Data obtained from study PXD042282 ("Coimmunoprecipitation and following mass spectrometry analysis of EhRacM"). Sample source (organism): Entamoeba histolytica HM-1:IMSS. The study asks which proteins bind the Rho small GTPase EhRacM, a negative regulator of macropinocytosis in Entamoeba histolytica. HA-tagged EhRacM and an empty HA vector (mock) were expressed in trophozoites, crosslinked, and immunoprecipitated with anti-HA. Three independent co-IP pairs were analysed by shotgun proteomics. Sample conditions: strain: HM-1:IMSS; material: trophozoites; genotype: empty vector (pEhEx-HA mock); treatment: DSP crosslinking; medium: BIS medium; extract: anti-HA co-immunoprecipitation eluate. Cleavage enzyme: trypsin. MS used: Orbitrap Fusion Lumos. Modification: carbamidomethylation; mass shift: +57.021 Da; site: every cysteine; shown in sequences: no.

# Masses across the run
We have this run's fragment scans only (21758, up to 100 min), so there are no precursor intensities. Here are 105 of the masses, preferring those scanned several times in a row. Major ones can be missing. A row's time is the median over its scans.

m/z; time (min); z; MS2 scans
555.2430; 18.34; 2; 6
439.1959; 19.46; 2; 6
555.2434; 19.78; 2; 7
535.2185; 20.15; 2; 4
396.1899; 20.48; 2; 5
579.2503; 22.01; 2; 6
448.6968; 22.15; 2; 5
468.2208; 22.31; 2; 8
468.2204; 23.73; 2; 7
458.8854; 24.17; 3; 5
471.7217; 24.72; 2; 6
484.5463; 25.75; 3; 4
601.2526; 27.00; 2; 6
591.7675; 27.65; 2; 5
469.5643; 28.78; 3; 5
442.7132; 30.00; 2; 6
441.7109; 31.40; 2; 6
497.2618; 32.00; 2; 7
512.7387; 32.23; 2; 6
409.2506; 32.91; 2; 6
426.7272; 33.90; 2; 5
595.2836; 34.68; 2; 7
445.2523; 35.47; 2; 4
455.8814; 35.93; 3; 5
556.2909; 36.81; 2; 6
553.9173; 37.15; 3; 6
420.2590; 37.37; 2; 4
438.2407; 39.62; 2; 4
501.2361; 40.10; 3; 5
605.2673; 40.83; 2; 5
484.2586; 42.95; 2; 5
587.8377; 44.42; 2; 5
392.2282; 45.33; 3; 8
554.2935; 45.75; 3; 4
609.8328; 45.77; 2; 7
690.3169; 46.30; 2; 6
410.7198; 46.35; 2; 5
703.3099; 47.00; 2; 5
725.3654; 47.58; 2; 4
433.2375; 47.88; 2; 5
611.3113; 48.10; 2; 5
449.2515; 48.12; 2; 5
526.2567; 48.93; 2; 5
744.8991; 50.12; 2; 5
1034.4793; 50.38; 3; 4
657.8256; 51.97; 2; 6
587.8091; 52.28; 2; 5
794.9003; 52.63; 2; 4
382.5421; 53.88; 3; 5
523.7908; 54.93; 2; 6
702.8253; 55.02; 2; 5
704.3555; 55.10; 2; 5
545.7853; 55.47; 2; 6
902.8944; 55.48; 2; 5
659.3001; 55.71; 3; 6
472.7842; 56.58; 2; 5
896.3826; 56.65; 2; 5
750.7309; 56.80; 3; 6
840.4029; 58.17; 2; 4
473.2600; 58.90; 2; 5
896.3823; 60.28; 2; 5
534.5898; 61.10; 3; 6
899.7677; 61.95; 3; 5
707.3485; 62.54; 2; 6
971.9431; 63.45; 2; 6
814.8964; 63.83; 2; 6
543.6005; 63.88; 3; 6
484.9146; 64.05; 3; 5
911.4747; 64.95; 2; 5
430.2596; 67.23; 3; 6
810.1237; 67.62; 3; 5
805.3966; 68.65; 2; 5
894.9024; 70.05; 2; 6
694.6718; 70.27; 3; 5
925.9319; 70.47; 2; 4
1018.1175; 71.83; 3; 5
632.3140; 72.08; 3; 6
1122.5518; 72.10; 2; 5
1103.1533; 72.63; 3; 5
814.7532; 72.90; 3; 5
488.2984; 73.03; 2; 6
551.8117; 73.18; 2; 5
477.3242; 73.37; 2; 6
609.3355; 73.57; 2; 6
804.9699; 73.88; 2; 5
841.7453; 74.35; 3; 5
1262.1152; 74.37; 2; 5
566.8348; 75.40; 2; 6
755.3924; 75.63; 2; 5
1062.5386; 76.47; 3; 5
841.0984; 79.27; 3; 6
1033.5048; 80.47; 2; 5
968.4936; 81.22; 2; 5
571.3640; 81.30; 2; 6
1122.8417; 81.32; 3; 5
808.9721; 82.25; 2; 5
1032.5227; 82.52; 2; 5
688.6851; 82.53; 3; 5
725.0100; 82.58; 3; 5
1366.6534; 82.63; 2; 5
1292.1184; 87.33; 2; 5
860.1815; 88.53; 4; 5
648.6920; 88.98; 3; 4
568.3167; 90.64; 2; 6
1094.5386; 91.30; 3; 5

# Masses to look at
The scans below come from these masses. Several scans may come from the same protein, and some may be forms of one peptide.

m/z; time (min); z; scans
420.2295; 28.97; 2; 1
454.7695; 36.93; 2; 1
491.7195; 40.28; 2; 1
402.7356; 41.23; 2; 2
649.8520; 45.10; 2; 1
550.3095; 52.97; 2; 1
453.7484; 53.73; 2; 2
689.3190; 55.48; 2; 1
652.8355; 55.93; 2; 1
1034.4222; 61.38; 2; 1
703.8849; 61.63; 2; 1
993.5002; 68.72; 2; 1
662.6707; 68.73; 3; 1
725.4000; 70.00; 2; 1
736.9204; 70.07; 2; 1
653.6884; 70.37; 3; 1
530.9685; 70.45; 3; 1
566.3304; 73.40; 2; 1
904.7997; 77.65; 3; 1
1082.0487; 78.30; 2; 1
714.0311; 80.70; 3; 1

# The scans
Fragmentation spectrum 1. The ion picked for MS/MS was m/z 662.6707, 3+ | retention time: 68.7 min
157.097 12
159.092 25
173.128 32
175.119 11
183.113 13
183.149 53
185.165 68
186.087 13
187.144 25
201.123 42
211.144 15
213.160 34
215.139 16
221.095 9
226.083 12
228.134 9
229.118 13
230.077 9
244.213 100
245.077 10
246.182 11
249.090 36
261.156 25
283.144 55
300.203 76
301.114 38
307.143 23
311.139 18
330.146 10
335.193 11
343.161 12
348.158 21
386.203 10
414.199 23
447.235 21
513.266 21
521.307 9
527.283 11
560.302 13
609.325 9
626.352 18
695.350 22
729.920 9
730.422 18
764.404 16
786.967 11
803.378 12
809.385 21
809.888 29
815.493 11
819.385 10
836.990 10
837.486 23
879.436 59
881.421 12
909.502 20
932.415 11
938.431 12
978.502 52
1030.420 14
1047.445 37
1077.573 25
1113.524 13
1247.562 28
Suggested sequence: VIANDLISIDENNQWNK
Posterior probability: 99%
What each peak is: y2 at 261.156 | y3 at 447.235 | y6 at 803.378 | y7 at 932.415 | y8 at 1047.445 | y10 at 1247.562 | b2 at 213.160 | b5 at 513.266 | b6 at 626.352 | y8-NH3 at 1030.420 | b6-NH3 at 609.325 | a2 at 185.165 | internal AND at 301.114 | internal NDL at 343.161 | internal IAND at 414.199 | imm. W at 159.092

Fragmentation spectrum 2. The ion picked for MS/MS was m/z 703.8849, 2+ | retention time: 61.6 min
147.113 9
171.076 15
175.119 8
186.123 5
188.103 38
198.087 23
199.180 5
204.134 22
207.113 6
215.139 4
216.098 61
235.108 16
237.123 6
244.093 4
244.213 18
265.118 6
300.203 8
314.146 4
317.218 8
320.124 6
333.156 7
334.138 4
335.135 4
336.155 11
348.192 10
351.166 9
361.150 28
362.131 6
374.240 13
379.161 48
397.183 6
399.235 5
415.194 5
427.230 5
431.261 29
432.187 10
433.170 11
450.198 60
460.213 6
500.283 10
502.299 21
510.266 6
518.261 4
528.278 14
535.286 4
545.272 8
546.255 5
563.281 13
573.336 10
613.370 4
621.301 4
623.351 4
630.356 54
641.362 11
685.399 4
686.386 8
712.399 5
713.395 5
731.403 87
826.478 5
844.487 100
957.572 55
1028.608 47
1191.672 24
Suggested sequence: NTYAIITGAAGGIGK
Posterior probability: 99%
What each peak is: y1 at 147.113 | y2 at 204.134 | y3 at 317.218 | y4 at 374.240 | y5 at 431.261 | y6 at 502.299 | y7 at 573.336 | y8 at 630.356 | y9 at 731.403 | y10 at 844.487 | y11 at 957.572 | y12 at 1028.608 | y13 at 1191.672 | b2 at 216.098 | b3 at 379.161 | b4 at 450.198 | b5 at 563.281 | y2-H2O at 186.123 | y9-H2O at 713.395 | y10-H2O at 826.478 | b2-H2O at 198.087 | b3-H2O at 361.150 | b3-NH3 at 362.131 | b4-H2O at 432.187 | b4-NH3 at 433.170 | b5-H2O at 545.272 | b5-NH3 at 546.255 | a2 at 188.103 | a3 at 351.166 | a5 at 535.286 | internal YA-CO at 207.113 | internal IT at 215.139 | internal YA at 235.108 | internal TY-CO at 237.123 | internal TY at 265.118 | internal TYA at 336.155 | internal YAI at 348.192

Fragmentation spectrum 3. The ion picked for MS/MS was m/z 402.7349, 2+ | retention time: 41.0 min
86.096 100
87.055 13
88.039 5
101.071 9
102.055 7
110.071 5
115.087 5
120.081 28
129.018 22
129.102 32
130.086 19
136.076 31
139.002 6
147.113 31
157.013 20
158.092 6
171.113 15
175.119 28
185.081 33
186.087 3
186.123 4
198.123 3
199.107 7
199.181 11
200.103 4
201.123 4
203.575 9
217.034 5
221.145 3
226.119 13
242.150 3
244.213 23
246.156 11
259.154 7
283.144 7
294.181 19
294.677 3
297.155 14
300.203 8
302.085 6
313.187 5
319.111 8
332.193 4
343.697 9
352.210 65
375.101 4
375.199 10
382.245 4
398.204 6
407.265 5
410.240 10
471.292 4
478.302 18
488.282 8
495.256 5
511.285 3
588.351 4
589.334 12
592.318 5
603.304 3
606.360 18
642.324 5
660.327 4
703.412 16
Suggested sequence: TPQAIFK
Posterior probability: 99%
What each peak is: y1 at 147.113 | y2 at 294.181 | y3 at 407.265 | y4 at 478.302 | y5 at 606.360 | y6 at 703.412 | y6 2+ at 352.210 | b2 at 199.107 | b4 at 398.204 | b5 at 511.285 | y1-H2O at 129.102 | y1-NH3 at 130.086 | y5-NH3 at 589.334 | y6-NH3 2+ at 343.697 | a2 at 171.113 | internal PQ-CO at 198.123 | internal QA at 200.103 | internal PQ at 226.119 | internal PQA at 297.155 | internal QAI at 313.187 | internal PQAI at 410.240 | imm. L/I at 86.096 | imm. Q at 101.071 | imm. F at 120.081

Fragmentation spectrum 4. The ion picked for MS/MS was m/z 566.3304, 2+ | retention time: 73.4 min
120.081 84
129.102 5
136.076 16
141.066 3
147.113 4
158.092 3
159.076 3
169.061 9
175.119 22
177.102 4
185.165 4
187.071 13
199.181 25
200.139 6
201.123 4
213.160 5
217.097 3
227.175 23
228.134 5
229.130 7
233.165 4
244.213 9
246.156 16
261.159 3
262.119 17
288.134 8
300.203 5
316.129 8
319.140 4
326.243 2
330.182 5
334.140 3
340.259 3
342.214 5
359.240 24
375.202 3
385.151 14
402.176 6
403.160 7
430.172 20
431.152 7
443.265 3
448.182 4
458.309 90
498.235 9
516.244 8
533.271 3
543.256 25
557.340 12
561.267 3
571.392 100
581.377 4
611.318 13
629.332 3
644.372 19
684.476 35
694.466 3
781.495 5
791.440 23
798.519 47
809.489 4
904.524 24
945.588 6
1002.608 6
Suggested sequence: EGFNLIVIAR
Posterior probability: 99%
What each peak is: y1 at 175.119 | y2 at 246.156 | y3 at 359.240 | y4 at 458.309 | y5 at 571.392 | y6 at 684.476 | y7 at 798.519 | y8 at 945.588 | y9 at 1002.608 | b2 at 187.071 | b3 at 334.140 | b4 at 448.182 | b5 at 561.267 | y1-NH3 at 158.092 | y2-NH3 at 229.130 | y3-NH3 at 342.214 | y7-NH3 at 781.495 | b2-H2O at 169.061 | b3-H2O at 316.129 | b4-H2O at 430.172 | b4-NH3 at 431.152 | b5-H2O at 543.256 | a2 at 159.076 | a5 at 533.271 | internal IV-CO at 185.165 | internal LI-CO at 199.181 | internal NL-CO at 200.139 | internal IV at 213.160 | internal LI at 227.175 | internal NL at 228.134 | internal FN at 262.119 | internal GFN at 319.140 | internal LIV at 326.243 | internal FNL at 375.202 | imm. F at 120.081

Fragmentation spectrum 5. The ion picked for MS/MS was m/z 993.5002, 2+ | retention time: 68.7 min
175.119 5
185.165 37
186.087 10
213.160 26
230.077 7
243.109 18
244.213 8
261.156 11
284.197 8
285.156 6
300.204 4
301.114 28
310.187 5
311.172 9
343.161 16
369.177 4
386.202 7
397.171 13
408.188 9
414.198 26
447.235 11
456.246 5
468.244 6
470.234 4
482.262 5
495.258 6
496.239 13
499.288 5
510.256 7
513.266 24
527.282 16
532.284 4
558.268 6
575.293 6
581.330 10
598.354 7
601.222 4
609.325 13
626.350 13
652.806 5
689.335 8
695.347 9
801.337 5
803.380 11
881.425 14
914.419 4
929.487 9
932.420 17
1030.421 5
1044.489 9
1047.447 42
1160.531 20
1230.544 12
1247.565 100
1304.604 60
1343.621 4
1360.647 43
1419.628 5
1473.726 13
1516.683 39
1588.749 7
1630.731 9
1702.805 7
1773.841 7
The same neutral mass as scan 1, at another charge and at about the same time. Shared peaks include scan 1's b5, b6, y2, y3, y6, y7, y8 and y10.
Suggested sequence: VIANDLISIDENNQWNK
Posterior probability: 99%
What each peak is: y2 at 261.156 | y3 at 447.235 | y4 at 575.293 | y5 at 689.335 | y6 at 803.380 | y7 at 932.420 | y8 at 1047.447 | y9 at 1160.531 | y10 at 1247.565 | y11 at 1360.647 | y12 at 1473.726 | y13 at 1588.749 | y14 at 1702.805 | y15 at 1773.841 | b2 at 213.160 | b3 at 284.197 | b5 at 513.266 | b6 at 626.350 | y4-NH3 at 558.268 | y7-H2O at 914.419 | y8-NH3 at 1030.421 | y10-NH3 at 1230.544 | y11-NH3 at 1343.621 | b5-H2O at 495.258 | b5-NH3 at 496.239 | b6-NH3 at 609.325 | a2 at 185.165 | a6 at 598.354 | internal AN at 186.087 | internal ND at 230.077 | internal NQ at 243.109 | internal AND at 301.114 | internal NDL at 343.161 | internal IAND at 414.198 | internal NDLI at 456.246

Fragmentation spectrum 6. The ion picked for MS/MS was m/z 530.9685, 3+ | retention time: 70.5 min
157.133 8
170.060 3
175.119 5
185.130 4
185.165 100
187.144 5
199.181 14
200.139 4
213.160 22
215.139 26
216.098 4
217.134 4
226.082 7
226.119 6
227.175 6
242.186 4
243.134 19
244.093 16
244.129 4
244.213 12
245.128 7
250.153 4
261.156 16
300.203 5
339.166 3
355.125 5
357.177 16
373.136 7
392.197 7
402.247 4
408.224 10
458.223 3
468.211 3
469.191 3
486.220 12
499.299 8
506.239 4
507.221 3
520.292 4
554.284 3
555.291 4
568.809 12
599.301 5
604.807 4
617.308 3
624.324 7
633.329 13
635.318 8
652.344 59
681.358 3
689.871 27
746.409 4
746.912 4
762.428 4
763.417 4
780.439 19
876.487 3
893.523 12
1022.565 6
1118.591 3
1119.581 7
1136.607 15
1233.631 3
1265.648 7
Suggested sequence: VILENELKPFFNK
Posterior probability: 99%
What each peak is: y2 at 261.156 | y3 at 408.224 | y4 at 555.291 | y5 at 652.344 | y6 at 780.439 | y7 at 893.523 | y8 at 1022.565 | y9 at 1136.607 | y9 2+ at 568.809 | y10 at 1265.648 | y10 2+ at 633.329 | y11 2+ at 689.871 | y12 2+ at 746.409 | b2 at 213.160 | y2-NH3 at 244.129 | y5-NH3 at 635.318 | y6-NH3 at 763.417 | y9-H2O at 1118.591 | y9-NH3 at 1119.581 | y10-H2O 2+ at 624.324 | a2 at 185.165 | internal IL-CO at 199.181 | internal LE-CO at 215.139 | internal EN-CO at 216.098 | internal PF-CO at 217.134 | internal EN-H2O at 226.082 | internal IL at 227.175 | internal LK at 242.186 | internal LE at 243.134 | internal EN at 244.093 | internal PF at 245.128 | internal LEN-H2O at 339.166 | internal ENE-H2O at 355.125 | internal LEN at 357.177 | internal ENE at 373.136 | internal PFF at 392.197 | internal LENE at 486.220 | internal PFFN at 506.239 | internal KPFF at 520.292 | y12 2+ iso1 at 746.912

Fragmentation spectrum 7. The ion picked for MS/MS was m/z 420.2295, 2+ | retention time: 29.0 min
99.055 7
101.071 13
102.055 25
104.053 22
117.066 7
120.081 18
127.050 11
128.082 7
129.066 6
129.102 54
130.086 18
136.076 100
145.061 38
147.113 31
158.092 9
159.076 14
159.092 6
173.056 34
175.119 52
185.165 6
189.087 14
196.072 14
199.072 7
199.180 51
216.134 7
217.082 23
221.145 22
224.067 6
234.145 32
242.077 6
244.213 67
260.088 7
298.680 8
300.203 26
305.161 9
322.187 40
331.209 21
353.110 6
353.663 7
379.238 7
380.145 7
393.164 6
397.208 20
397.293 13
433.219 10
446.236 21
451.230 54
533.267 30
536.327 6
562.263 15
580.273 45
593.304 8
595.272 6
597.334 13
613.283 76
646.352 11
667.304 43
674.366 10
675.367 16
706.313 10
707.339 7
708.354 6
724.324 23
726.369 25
Suggested sequence: IISEYSK
Posterior probability: 90%
What each peak is: y1 at 147.113 | y2 at 234.145 | y3 at 397.208 | y5 at 613.283 | y6 at 726.369 | y1-H2O at 129.102 | y1-NH3 at 130.086 | y2-H2O at 216.134 | y5-H2O at 595.272 | y6-H2O at 708.354 | a2 at 199.180 | internal SEY at 380.145 | imm. E at 102.055 | imm. Y at 136.076

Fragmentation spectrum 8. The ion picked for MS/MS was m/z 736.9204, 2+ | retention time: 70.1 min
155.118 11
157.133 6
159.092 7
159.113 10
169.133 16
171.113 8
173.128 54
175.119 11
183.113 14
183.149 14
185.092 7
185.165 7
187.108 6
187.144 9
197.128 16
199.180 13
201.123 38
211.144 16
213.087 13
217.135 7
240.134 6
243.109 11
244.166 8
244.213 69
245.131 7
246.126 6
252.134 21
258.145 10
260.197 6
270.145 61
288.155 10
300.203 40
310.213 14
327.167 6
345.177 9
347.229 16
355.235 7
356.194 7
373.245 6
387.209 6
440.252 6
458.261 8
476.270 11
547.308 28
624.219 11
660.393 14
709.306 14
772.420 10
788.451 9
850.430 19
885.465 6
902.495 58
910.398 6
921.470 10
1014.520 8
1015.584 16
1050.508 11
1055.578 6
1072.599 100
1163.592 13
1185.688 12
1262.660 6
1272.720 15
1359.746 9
Suggested sequence: LSSIGINQIAESIK
Posterior probability: 99%
What each peak is: y2 at 260.197 | y3 at 347.229 | y4 at 476.270 | y5 at 547.308 | y6 at 660.393 | y7 at 788.451 | y8 at 902.495 | y9 at 1015.584 | y10 at 1072.599 | y11 at 1185.688 | y12 at 1272.720 | y13 at 1359.746 | b2 at 201.123 | b3 at 288.155 | b5 at 458.261 | y8-NH3 at 885.465 | y10-NH3 at 1055.578 | b2-H2O at 183.113 | b3-H2O at 270.145 | b5-H2O at 440.252 | a2 at 173.128 | internal IG at 171.113 | internal SIG-H2O at 240.134 | internal NQ at 243.109 | internal SIG at 258.145 | internal SSIG at 345.177 | internal INQ at 356.194

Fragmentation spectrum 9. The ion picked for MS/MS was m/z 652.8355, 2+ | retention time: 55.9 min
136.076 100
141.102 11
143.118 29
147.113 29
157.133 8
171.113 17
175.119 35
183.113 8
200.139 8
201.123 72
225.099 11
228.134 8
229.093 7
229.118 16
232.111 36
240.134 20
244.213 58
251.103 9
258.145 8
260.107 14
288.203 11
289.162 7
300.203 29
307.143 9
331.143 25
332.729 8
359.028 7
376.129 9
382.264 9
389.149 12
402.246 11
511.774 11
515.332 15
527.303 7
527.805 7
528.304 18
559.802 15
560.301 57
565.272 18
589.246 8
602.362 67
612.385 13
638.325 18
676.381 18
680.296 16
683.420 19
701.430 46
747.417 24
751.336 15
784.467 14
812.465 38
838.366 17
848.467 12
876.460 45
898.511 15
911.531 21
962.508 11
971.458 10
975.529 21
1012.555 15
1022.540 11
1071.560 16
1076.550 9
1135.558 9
Suggested sequence: DINNM[+15.9949]VSLNIR
Posterior probability: 99%
What each peak is: y1 at 175.119 | y2 at 288.203 | y3 at 402.246 | y4 at 515.332 | y5 at 602.362 | y6 at 701.430 | y7 at 848.467 | y8 at 962.508 | y9 at 1076.550 | b2 at 229.118 | y6-H2O at 683.420 | y7-CH4SO at 784.467 | y8-CH4SO at 898.511 | y9-CH4SO at 1012.555 | a2 at 201.123 | internal NNM[+15.9949] at 376.129

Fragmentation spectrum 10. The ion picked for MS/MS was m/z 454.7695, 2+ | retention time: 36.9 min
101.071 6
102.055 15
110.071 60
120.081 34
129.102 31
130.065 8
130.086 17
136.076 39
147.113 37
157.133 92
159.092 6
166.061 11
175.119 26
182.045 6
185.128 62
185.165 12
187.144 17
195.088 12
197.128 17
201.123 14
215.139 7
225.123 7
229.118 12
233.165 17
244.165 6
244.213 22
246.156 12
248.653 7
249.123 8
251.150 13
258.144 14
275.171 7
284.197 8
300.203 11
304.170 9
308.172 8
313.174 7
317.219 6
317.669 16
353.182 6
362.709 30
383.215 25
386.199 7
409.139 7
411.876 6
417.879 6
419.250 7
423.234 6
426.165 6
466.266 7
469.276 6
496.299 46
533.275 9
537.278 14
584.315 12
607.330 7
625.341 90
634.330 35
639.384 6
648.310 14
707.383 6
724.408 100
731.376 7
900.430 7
Suggested sequence: ALVELHAR
Posterior probability: 99%
What each peak is: y1 at 175.119 | y2 at 246.156 | y3 at 383.215 | y4 at 496.299 | y4 2+ at 248.653 | y5 at 625.341 | y5 2+ at 313.174 | y6 at 724.408 | y6 2+ at 362.709 | y7 2+ at 419.250 | b2 at 185.128 | b3 at 284.197 | y5-H2O at 607.330 | y5-H2O 2+ at 304.170 | y6-NH3 at 707.383 | a2 at 157.133 | internal VE-CO at 201.123 | internal VE at 229.118 | imm. E at 102.055 | imm. H at 110.071
Probable co-eluting peptide: IHTIEHPNFTR (3+), giving b2 at 251.150 | y3 at 423.234 | y4 at 537.278 | y5 at 634.330 | y7 at 900.430

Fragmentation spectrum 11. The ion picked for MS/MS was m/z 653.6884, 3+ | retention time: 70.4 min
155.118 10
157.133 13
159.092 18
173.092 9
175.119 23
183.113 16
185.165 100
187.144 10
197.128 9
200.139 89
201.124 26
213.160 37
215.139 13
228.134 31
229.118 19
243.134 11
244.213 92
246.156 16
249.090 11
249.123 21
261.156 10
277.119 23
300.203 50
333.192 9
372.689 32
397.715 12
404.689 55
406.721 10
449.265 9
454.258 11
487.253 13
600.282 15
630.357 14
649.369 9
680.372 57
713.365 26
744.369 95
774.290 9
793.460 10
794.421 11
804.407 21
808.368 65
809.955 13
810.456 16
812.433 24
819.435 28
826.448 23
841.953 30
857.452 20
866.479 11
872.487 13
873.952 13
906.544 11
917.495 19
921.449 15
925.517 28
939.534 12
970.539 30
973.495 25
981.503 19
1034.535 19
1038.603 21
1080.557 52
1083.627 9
Suggested sequence: VLTM[+15.9949]LTHIIIPMM[+31.9898]LER
Posterior probability: 20%
Alternative assignments: VLTM[+15.9949]LTHIIIPM[+31.9898]MLER (20%)
The fragments leave the site open.
What each peak is, assuming the first: y1 at 175.119 | y6 at 808.368 | y6 2+ at 404.689 | y7 at 921.449 | y8 at 1034.535 | y14 2+ at 873.952 | b2 at 213.160 | b7 at 812.433 | b7 2+ at 406.721 | b8 at 925.517 | b9 at 1038.603 | y14-CH4SO 2+ at 841.953 | b7-H2O at 794.421 | b7-H2O 2+ at 397.715 | b8-H2O 2+ at 454.258 | a2 at 185.165

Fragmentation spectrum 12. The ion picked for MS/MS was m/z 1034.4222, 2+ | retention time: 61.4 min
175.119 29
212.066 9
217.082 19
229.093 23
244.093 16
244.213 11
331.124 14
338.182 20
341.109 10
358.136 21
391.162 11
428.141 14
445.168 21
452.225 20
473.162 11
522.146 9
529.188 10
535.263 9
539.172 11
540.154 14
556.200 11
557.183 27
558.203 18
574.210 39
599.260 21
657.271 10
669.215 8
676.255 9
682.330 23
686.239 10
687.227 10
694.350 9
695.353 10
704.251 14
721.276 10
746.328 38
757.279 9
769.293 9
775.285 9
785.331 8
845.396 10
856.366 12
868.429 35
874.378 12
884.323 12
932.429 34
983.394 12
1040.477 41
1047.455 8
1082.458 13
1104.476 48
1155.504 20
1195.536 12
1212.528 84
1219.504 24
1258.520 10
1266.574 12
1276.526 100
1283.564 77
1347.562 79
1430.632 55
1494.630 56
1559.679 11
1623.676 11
Suggested sequence: no reliable match

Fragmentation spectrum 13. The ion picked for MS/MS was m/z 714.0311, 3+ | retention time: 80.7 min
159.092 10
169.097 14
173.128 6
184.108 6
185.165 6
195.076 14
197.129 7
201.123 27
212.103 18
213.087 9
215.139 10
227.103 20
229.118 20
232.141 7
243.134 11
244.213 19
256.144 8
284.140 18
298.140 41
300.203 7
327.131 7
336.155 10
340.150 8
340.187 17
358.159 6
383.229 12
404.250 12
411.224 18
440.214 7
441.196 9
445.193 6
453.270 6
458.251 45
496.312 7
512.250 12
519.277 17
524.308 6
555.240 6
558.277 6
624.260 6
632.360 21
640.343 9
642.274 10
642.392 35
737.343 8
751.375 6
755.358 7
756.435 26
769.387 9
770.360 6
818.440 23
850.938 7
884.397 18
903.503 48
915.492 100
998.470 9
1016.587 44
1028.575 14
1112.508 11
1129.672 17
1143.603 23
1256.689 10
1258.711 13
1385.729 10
Suggested sequence: NPDIDSIEIDLPWIDKEK
Posterior probability: 95%
What each peak is: y3 at 404.250 | y4 at 519.277 | y5 at 632.360 | y6 at 818.440 | y7 at 915.492 | y7 2+ at 458.251 | y8 at 1028.575 | y9 at 1143.603 | y10 at 1256.689 | y11 at 1385.729 | y14 2+ at 850.938 | b2 at 212.103 | b3 at 327.131 | b4 at 440.214 | b5 at 555.240 | b6 at 642.274 | b7 at 755.358 | b8 at 884.397 | b10 at 1112.508 | b2-NH3 at 195.076 | b6-H2O at 624.260 | b7-H2O at 737.343 | a2 at 184.108 | internal SI-CO at 173.128 | internal SI at 201.123 | internal PD at 213.087 | internal IE-CO at 215.139 | internal DI at 229.118 | internal IE at 243.134 | internal PW-CO at 256.144 | internal PW at 284.140 | internal EID-H2O at 340.150 | internal EID at 358.159 | internal PDID at 441.196 | internal DSIE at 445.193 | internal DLPW at 512.250 | internal PWIDK at 640.343 | internal PWIDKE at 769.387 | imm. W at 159.092

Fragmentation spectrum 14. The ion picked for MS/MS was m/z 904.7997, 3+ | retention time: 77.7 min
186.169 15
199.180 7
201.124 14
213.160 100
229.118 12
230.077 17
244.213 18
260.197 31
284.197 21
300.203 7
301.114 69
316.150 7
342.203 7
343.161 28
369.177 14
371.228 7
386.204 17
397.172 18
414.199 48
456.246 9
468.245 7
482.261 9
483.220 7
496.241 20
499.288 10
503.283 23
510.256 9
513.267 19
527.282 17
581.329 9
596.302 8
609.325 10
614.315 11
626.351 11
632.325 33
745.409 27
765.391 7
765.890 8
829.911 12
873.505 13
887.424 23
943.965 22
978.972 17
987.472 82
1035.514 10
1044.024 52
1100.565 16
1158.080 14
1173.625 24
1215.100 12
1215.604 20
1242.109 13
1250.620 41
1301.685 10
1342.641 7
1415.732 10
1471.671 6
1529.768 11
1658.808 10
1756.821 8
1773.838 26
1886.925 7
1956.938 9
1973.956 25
Compared with scan 1, this peptide measures about 726.39 Da heavier. The peaks in common include that scan's b2, b5 and b6. Moved by the same mass: scan 1's y3 to 1173.625 (y9 here), y6 to 1529.768 (y12 here), y7 to 1658.808 (y13 here), y8 to 1773.838 (y14 here), y10 to 1973.956 (y16 here).
Suggested sequence: VIANDLISIDENNQWNKIENELK
Posterior probability: 99%
What each peak is: y2 at 260.197 | y4 at 503.283 | y5 at 632.325 | y6 at 745.409 | y7 at 873.505 | y9 at 1173.625 | y10 at 1301.685 | y11 at 1415.732 | y12 at 1529.768 | y12 2+ at 765.391 | y13 at 1658.808 | y13 2+ at 829.911 | y14 at 1773.838 | y14 2+ at 887.424 | y15 at 1886.925 | y15 2+ at 943.965 | y16 at 1973.956 | y17 2+ at 1044.024 | y18 2+ at 1100.565 | y19 2+ at 1158.080 | y20 2+ at 1215.100 | y21 2+ at 1250.620 | b2 at 213.160 | b3 at 284.197 | b5 at 513.267 | b6 at 626.351 | y3-H2O at 371.228 | y5-H2O at 614.315 | y14-NH3 at 1756.821 | y16-NH3 at 1956.938 | y16-NH3 2+ at 978.972 | y17-NH3 2+ at 1035.514 | y21-NH3 2+ at 1242.109 | b5-NH3 at 496.241 | b6-NH3 at 609.325 | internal IS at 201.124 | internal DL at 229.118 | internal ND at 230.077 | internal AND at 301.114 | internal SID at 316.150 | internal DLI at 342.203 | internal NDL at 343.161 | internal IAND at 414.199 | internal NDLI at 456.246 | y12 2+ iso1 at 765.890 | y20 2+ iso1 at 1215.604

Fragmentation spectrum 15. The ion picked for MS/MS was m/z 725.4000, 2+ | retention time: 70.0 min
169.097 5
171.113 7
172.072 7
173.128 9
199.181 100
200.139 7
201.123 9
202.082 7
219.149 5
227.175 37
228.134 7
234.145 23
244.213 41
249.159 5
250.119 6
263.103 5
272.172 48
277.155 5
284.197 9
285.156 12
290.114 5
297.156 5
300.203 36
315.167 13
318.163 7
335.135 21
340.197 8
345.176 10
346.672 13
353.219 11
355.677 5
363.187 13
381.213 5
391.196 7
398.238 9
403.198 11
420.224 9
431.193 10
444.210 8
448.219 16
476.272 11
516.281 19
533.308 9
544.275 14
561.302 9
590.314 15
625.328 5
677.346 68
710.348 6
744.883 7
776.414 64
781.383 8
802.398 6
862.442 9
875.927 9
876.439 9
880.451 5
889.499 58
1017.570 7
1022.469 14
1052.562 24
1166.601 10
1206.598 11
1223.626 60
Suggested sequence: LLGNYLVSNLESK
Posterior probability: 99%
What each peak is: y2 at 234.145 | y3 at 363.187 | y4 at 476.272 | y5 at 590.314 | y6 at 677.346 | y7 at 776.414 | y8 at 889.499 | y9 at 1052.562 | y10 at 1166.601 | y11 at 1223.626 | b2 at 227.175 | b3 at 284.197 | b4 at 398.238 | b5 at 561.302 | y3-H2O at 345.176 | y11-NH3 at 1206.598 | b4-NH3 at 381.213 | b5-NH3 at 544.275 | a2 at 199.181 | a5 at 533.308 | internal LG at 171.113 | internal GN at 172.072 | internal NL-CO at 200.139 | internal SN at 202.082 | internal NL at 228.134 | internal YL-CO at 249.159 | internal YL at 277.155 | internal LGN at 285.156 | internal SNL-H2O at 297.156 | internal SNL at 315.167 | internal GNY at 335.135 | internal NYL at 391.196 | internal SNLE at 444.210 | internal LGNY at 448.219

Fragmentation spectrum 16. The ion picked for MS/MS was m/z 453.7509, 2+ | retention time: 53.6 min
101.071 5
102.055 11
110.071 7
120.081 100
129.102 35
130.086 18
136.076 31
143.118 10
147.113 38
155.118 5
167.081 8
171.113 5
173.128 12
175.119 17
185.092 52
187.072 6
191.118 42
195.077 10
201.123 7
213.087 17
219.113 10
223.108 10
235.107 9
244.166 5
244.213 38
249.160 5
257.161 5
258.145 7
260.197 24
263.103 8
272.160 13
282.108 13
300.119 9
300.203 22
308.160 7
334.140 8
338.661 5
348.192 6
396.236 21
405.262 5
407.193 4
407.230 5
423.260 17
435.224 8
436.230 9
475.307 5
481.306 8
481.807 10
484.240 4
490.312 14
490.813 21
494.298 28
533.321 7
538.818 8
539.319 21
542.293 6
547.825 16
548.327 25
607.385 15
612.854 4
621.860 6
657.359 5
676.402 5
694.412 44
Suggested sequence: DPSLAYLK
Posterior probability: 99%
What each peak is: y1 at 147.113 | y2 at 260.197 | y3 at 423.260 | y4 at 494.298 | y5 at 607.385 | y6 at 694.412 | y7 2+ at 396.236 | b2 at 213.087 | b3 at 300.119 | b5 at 484.240 | y1-H2O at 129.102 | y1-NH3 at 130.086 | y6-H2O at 676.402 | b2-H2O at 195.077 | b3-H2O at 282.108 | a2 at 185.092 | internal SLA at 272.160 | internal LAY at 348.192 | internal SLAY at 435.224 | imm. Y at 136.076

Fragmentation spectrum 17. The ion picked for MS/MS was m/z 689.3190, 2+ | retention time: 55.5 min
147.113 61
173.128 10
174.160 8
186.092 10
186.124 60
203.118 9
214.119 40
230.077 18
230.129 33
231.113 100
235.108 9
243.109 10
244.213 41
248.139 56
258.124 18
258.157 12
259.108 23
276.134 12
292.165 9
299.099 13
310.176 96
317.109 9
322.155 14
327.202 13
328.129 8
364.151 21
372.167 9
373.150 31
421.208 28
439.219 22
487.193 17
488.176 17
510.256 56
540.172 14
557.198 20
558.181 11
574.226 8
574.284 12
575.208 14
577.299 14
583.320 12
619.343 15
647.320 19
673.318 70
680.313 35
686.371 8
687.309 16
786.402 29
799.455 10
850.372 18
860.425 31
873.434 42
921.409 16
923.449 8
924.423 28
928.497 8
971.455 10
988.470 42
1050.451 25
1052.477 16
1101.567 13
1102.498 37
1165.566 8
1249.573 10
Suggested sequence: QFNDSLYAEYK
Posterior probability: 99%
What each peak is: y1 at 147.113 | y2 at 310.176 | y3 at 439.219 | y4 at 510.256 | y5 at 673.318 | y6 at 786.402 | y7 at 873.434 | y8 at 988.470 | y9 at 1102.498 | y10 at 1249.573 | b2 at 276.134 | y2-H2O at 292.165 | y3-H2O at 421.208 | b2-H2O at 258.124 | b2-NH3 at 259.108 | b3-H2O at 372.167 | b3-NH3 at 373.150 | b4-H2O at 487.193 | b4-NH3 at 488.176 | b5-H2O at 574.226 | b5-NH3 at 575.208 | b6-H2O at 687.309 | b7-H2O at 850.372 | b8-H2O at 921.409 | b9-H2O at 1050.451 | a2 at 248.139 | precursor-H2O 2+ at 680.313 | internal ND at 230.077 | internal YA at 235.108 | internal NDS-H2O at 299.099 | internal NDS at 317.109 | internal YAE at 364.151
Probable co-eluting peptide: NVLQGGYPLDM[+15.9949]R (2+), giving b2 at 214.119 | y2 at 322.155 | b3 at 327.202 | y5 at 647.320 | y8 at 924.423 | y9 at 1052.477 | y10 at 1165.566

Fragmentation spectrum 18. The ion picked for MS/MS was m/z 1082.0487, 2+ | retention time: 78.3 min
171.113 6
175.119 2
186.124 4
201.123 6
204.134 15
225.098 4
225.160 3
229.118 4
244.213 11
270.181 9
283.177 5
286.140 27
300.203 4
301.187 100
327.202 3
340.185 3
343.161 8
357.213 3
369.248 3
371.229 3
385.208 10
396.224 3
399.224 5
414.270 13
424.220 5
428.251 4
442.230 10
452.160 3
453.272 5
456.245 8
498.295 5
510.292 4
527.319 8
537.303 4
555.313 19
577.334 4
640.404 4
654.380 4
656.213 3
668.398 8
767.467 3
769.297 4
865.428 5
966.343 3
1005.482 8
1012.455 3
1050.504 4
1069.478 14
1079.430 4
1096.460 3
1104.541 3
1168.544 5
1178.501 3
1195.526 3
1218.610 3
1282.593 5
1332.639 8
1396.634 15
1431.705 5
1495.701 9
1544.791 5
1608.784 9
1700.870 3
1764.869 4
Suggested sequence: GIDIGVLVNNVGM[+15.9949]CQYLPGK
Posterior probability: 99%
What each peak is: y2 at 204.134 | y3 at 301.187 | y4 at 414.270 | y5 at 577.334 | y7 at 865.428 | y8 at 1012.455 | y9 at 1069.478 | y10 at 1168.544 | y11 at 1282.593 | y12 at 1396.634 | y13 at 1495.701 | y14 at 1608.784 | y16 at 1764.869 | b2 at 171.113 | b3 at 286.140 | b4 at 399.224 | b5 at 456.245 | b6 at 555.313 | b7 at 668.398 | b8 at 767.467 | y2-H2O at 186.124 | y3-H2O at 283.177 | y9-CH4SO at 1005.482 | y12-CH4SO at 1332.639 | y13-CH4SO at 1431.705 | y14-CH4SO at 1544.791 | y16-CH4SO at 1700.870 | b6-H2O at 537.303 | a4 at 371.229 | a5 at 428.251 | a6 at 527.319 | a7 at 640.404 | internal ID-CO at 201.123 | internal ID at 229.118 | internal IGV at 270.181 | internal LVN at 327.202 | internal GVLV at 369.248 | internal DIGV at 385.208 | internal CQY at 452.160

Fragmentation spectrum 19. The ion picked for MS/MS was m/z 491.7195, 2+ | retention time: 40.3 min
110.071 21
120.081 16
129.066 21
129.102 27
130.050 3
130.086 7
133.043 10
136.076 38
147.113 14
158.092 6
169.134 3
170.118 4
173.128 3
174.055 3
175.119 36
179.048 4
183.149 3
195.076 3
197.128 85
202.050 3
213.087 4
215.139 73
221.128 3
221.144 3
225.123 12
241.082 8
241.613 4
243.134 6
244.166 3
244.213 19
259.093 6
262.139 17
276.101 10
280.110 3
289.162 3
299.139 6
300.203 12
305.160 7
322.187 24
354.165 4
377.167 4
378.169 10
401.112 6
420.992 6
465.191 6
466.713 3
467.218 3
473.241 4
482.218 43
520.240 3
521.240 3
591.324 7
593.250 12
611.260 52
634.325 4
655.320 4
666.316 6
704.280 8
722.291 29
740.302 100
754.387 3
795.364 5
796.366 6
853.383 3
Suggested sequence: EIEECFR
Posterior probability: 99%
What each peak is: y1 at 175.119 | y2 at 322.187 | y3 at 482.218 | y4 at 611.260 | y5 at 740.302 | y6 at 853.383 | b2 at 243.134 | y1-NH3 at 158.092 | y2-NH3 at 305.160 | y3-NH3 at 465.191 | y4-H2O at 593.250 | y5-H2O at 722.291 | b2-H2O at 225.123 | b3-H2O at 354.165 | a2 at 215.139 | internal EE-H2O at 241.082 | internal EE at 259.093 | imm. F at 120.081 | imm. C(cam) at 133.043

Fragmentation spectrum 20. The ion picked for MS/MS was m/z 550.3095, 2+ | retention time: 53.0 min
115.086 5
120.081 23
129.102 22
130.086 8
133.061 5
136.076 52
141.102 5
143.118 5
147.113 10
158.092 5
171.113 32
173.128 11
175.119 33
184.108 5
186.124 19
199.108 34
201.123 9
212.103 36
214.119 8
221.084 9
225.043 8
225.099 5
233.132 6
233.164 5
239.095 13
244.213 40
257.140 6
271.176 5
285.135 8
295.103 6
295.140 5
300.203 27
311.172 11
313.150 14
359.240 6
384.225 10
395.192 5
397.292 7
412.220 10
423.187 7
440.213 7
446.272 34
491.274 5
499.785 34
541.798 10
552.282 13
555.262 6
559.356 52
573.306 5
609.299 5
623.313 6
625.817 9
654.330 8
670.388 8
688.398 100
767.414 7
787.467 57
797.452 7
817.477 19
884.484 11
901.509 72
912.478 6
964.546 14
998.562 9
Suggested sequence: TPNVEISALR
Posterior probability: 99%
What each peak is: y1 at 175.119 | y3 at 359.240 | y4 at 446.272 | y5 at 559.356 | y6 at 688.398 | y7 at 787.467 | y8 at 901.509 | y9 at 998.562 | y9 2+ at 499.785 | b2 at 199.108 | b3 at 313.150 | b4 at 412.220 | y1-NH3 at 158.092 | y2-NH3 at 271.176 | y6-H2O at 670.388 | y8-NH3 at 884.484 | y9-NH3 2+ at 491.274 | b3-H2O at 295.140 | b4-NH3 at 395.192 | a2 at 171.113 | a4 at 384.225 | precursor-NH3 2+ at 541.798 | internal IS-CO at 173.128 | internal PN-CO at 184.108 | internal NV-CO at 186.124 | internal IS at 201.123 | internal PN at 212.103 | internal NV at 214.119 | internal PNV at 311.172 | internal PNVE at 440.213

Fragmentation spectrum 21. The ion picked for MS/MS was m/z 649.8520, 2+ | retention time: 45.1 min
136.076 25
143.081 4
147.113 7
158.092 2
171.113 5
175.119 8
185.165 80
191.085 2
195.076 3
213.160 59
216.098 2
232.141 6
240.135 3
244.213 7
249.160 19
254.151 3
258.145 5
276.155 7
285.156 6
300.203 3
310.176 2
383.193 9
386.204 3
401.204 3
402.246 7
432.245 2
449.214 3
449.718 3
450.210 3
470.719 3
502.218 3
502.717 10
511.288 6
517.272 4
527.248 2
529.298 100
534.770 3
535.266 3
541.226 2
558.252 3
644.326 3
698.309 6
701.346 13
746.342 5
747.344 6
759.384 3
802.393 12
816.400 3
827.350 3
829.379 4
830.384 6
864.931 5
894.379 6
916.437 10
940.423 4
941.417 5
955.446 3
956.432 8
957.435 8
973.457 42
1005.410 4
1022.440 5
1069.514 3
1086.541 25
Suggested sequence: LVIGNTGDPGVEK
Posterior probability: 99%
What each peak is: y1 at 147.113 | y2 at 276.155 | y4 at 432.245 | y5 at 529.298 | y6 at 644.326 | y7 at 701.346 | y8 at 802.393 | y9 at 916.437 | y10 at 973.457 | y11 at 1086.541 | b2 at 213.160 | y2-H2O at 258.145 | y5-H2O at 511.288 | y9-H2O 2+ at 449.718 | y9-NH3 2+ at 450.210 | y10-H2O at 955.446 | y10-NH3 at 956.432 | y11-NH3 at 1069.514 | y11-H2O 2+ at 534.770 | y11-NH3 2+ at 535.266 | a2 at 185.165 | internal IG at 171.113 | internal NT at 216.098 | internal PGV at 254.151 | internal IGN at 285.156 | internal PGVE at 383.193 | internal IGNT at 386.204 | y10-NH3 iso1 at 957.435

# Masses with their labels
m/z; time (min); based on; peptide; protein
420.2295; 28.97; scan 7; IISEYSK; Uncharacterized protein (C4M144)
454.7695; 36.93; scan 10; ALVELHAR; GTPase-activator protein for Ras family GTPase (C4M3G8)
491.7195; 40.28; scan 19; EIEECFR; GTPase-activator protein for Ras family GTPase (C4M3G8)
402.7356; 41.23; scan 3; TPQAIFK; GTPase-activator protein for Ras family GTPase (C4M3G8)
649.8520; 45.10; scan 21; LVIGNTGDPGVEK; GTPase-activator protein for Ras family GTPase (C4M3G8)
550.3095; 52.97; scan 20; TPNVEISALR; GTPase-activator protein for Ras family GTPase (C4M3G8)
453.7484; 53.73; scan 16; DPSLAYLK; GTPase-activator protein for Ras family GTPase (C4M3G8)
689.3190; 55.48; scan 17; QFNDSLYAEYK; B-keto acyl reductase, putative (C4M3T5)
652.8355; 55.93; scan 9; DINNM[+15.9949]VSLNIR; B-keto acyl reductase, putative (C4M3T5)
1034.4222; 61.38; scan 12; not assigned; -
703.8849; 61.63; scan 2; NTYAIITGAAGGIGK; B-keto acyl reductase, putative (C4M3T5)
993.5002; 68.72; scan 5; VIANDLISIDENNQWNK; B-keto acyl reductase, putative (C4M3T5)
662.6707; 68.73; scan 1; VIANDLISIDENNQWNK; B-keto acyl reductase, putative (C4M3T5)
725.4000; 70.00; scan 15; LLGNYLVSNLESK; GTPase-activator protein for Ras family GTPase (C4M3G8)
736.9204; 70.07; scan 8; LSSIGINQIAESIK; Uncharacterized protein (C4M144)
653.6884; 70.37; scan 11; VLTM[+15.9949]LTHIIIPMM[+31.9898]LER (only a guess); B-keto acyl reductase, putative (C4M3T5), if the peptide is right
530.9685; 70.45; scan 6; VILENELKPFFNK; GTPase-activator protein for Ras family GTPase (C4M3G8)
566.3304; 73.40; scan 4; EGFNLIVIAR; B-keto acyl reductase, putative (C4M3T5)
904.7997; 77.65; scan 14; VIANDLISIDENNQWNKIENELK; B-keto acyl reductase, putative (C4M3T5)
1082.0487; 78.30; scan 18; GIDIGVLVNNVGM[+15.9949]CQYLPGK; B-keto acyl reductase, putative (C4M3T5)
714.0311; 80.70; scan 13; NPDIDSIEIDLPWIDKEK; GTPase-activator protein for Ras family GTPase (C4M3G8)

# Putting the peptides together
- Scans 1, 2, 4, 5, 9, 14, 17 and 18: 7 peptides of B-keto acyl reductase, putative (EHI_163540, C4M3T5). These scans cover residues 50-64, 73-82, 104-146, 154-164 and 213-223 of its 319 residues. Scan 11 may belong here too.
- Scans 3, 6, 10, 13, 15, 16, 19, 20 and 21: 9 peptides of GTPase-activator protein for Ras family GTPase (EHI_017630, C4M3G8). These scans cover residues 83-96, 107-119, 135-147, 179-196, 203-215, 270-287 and 378-385 of its 393 residues.
- Scans 7 and 8: 2 peptides of Uncharacterized protein (EHI_107030, C4M144). These scans cover residues 720-733 and 880-886 of its 1041 residues.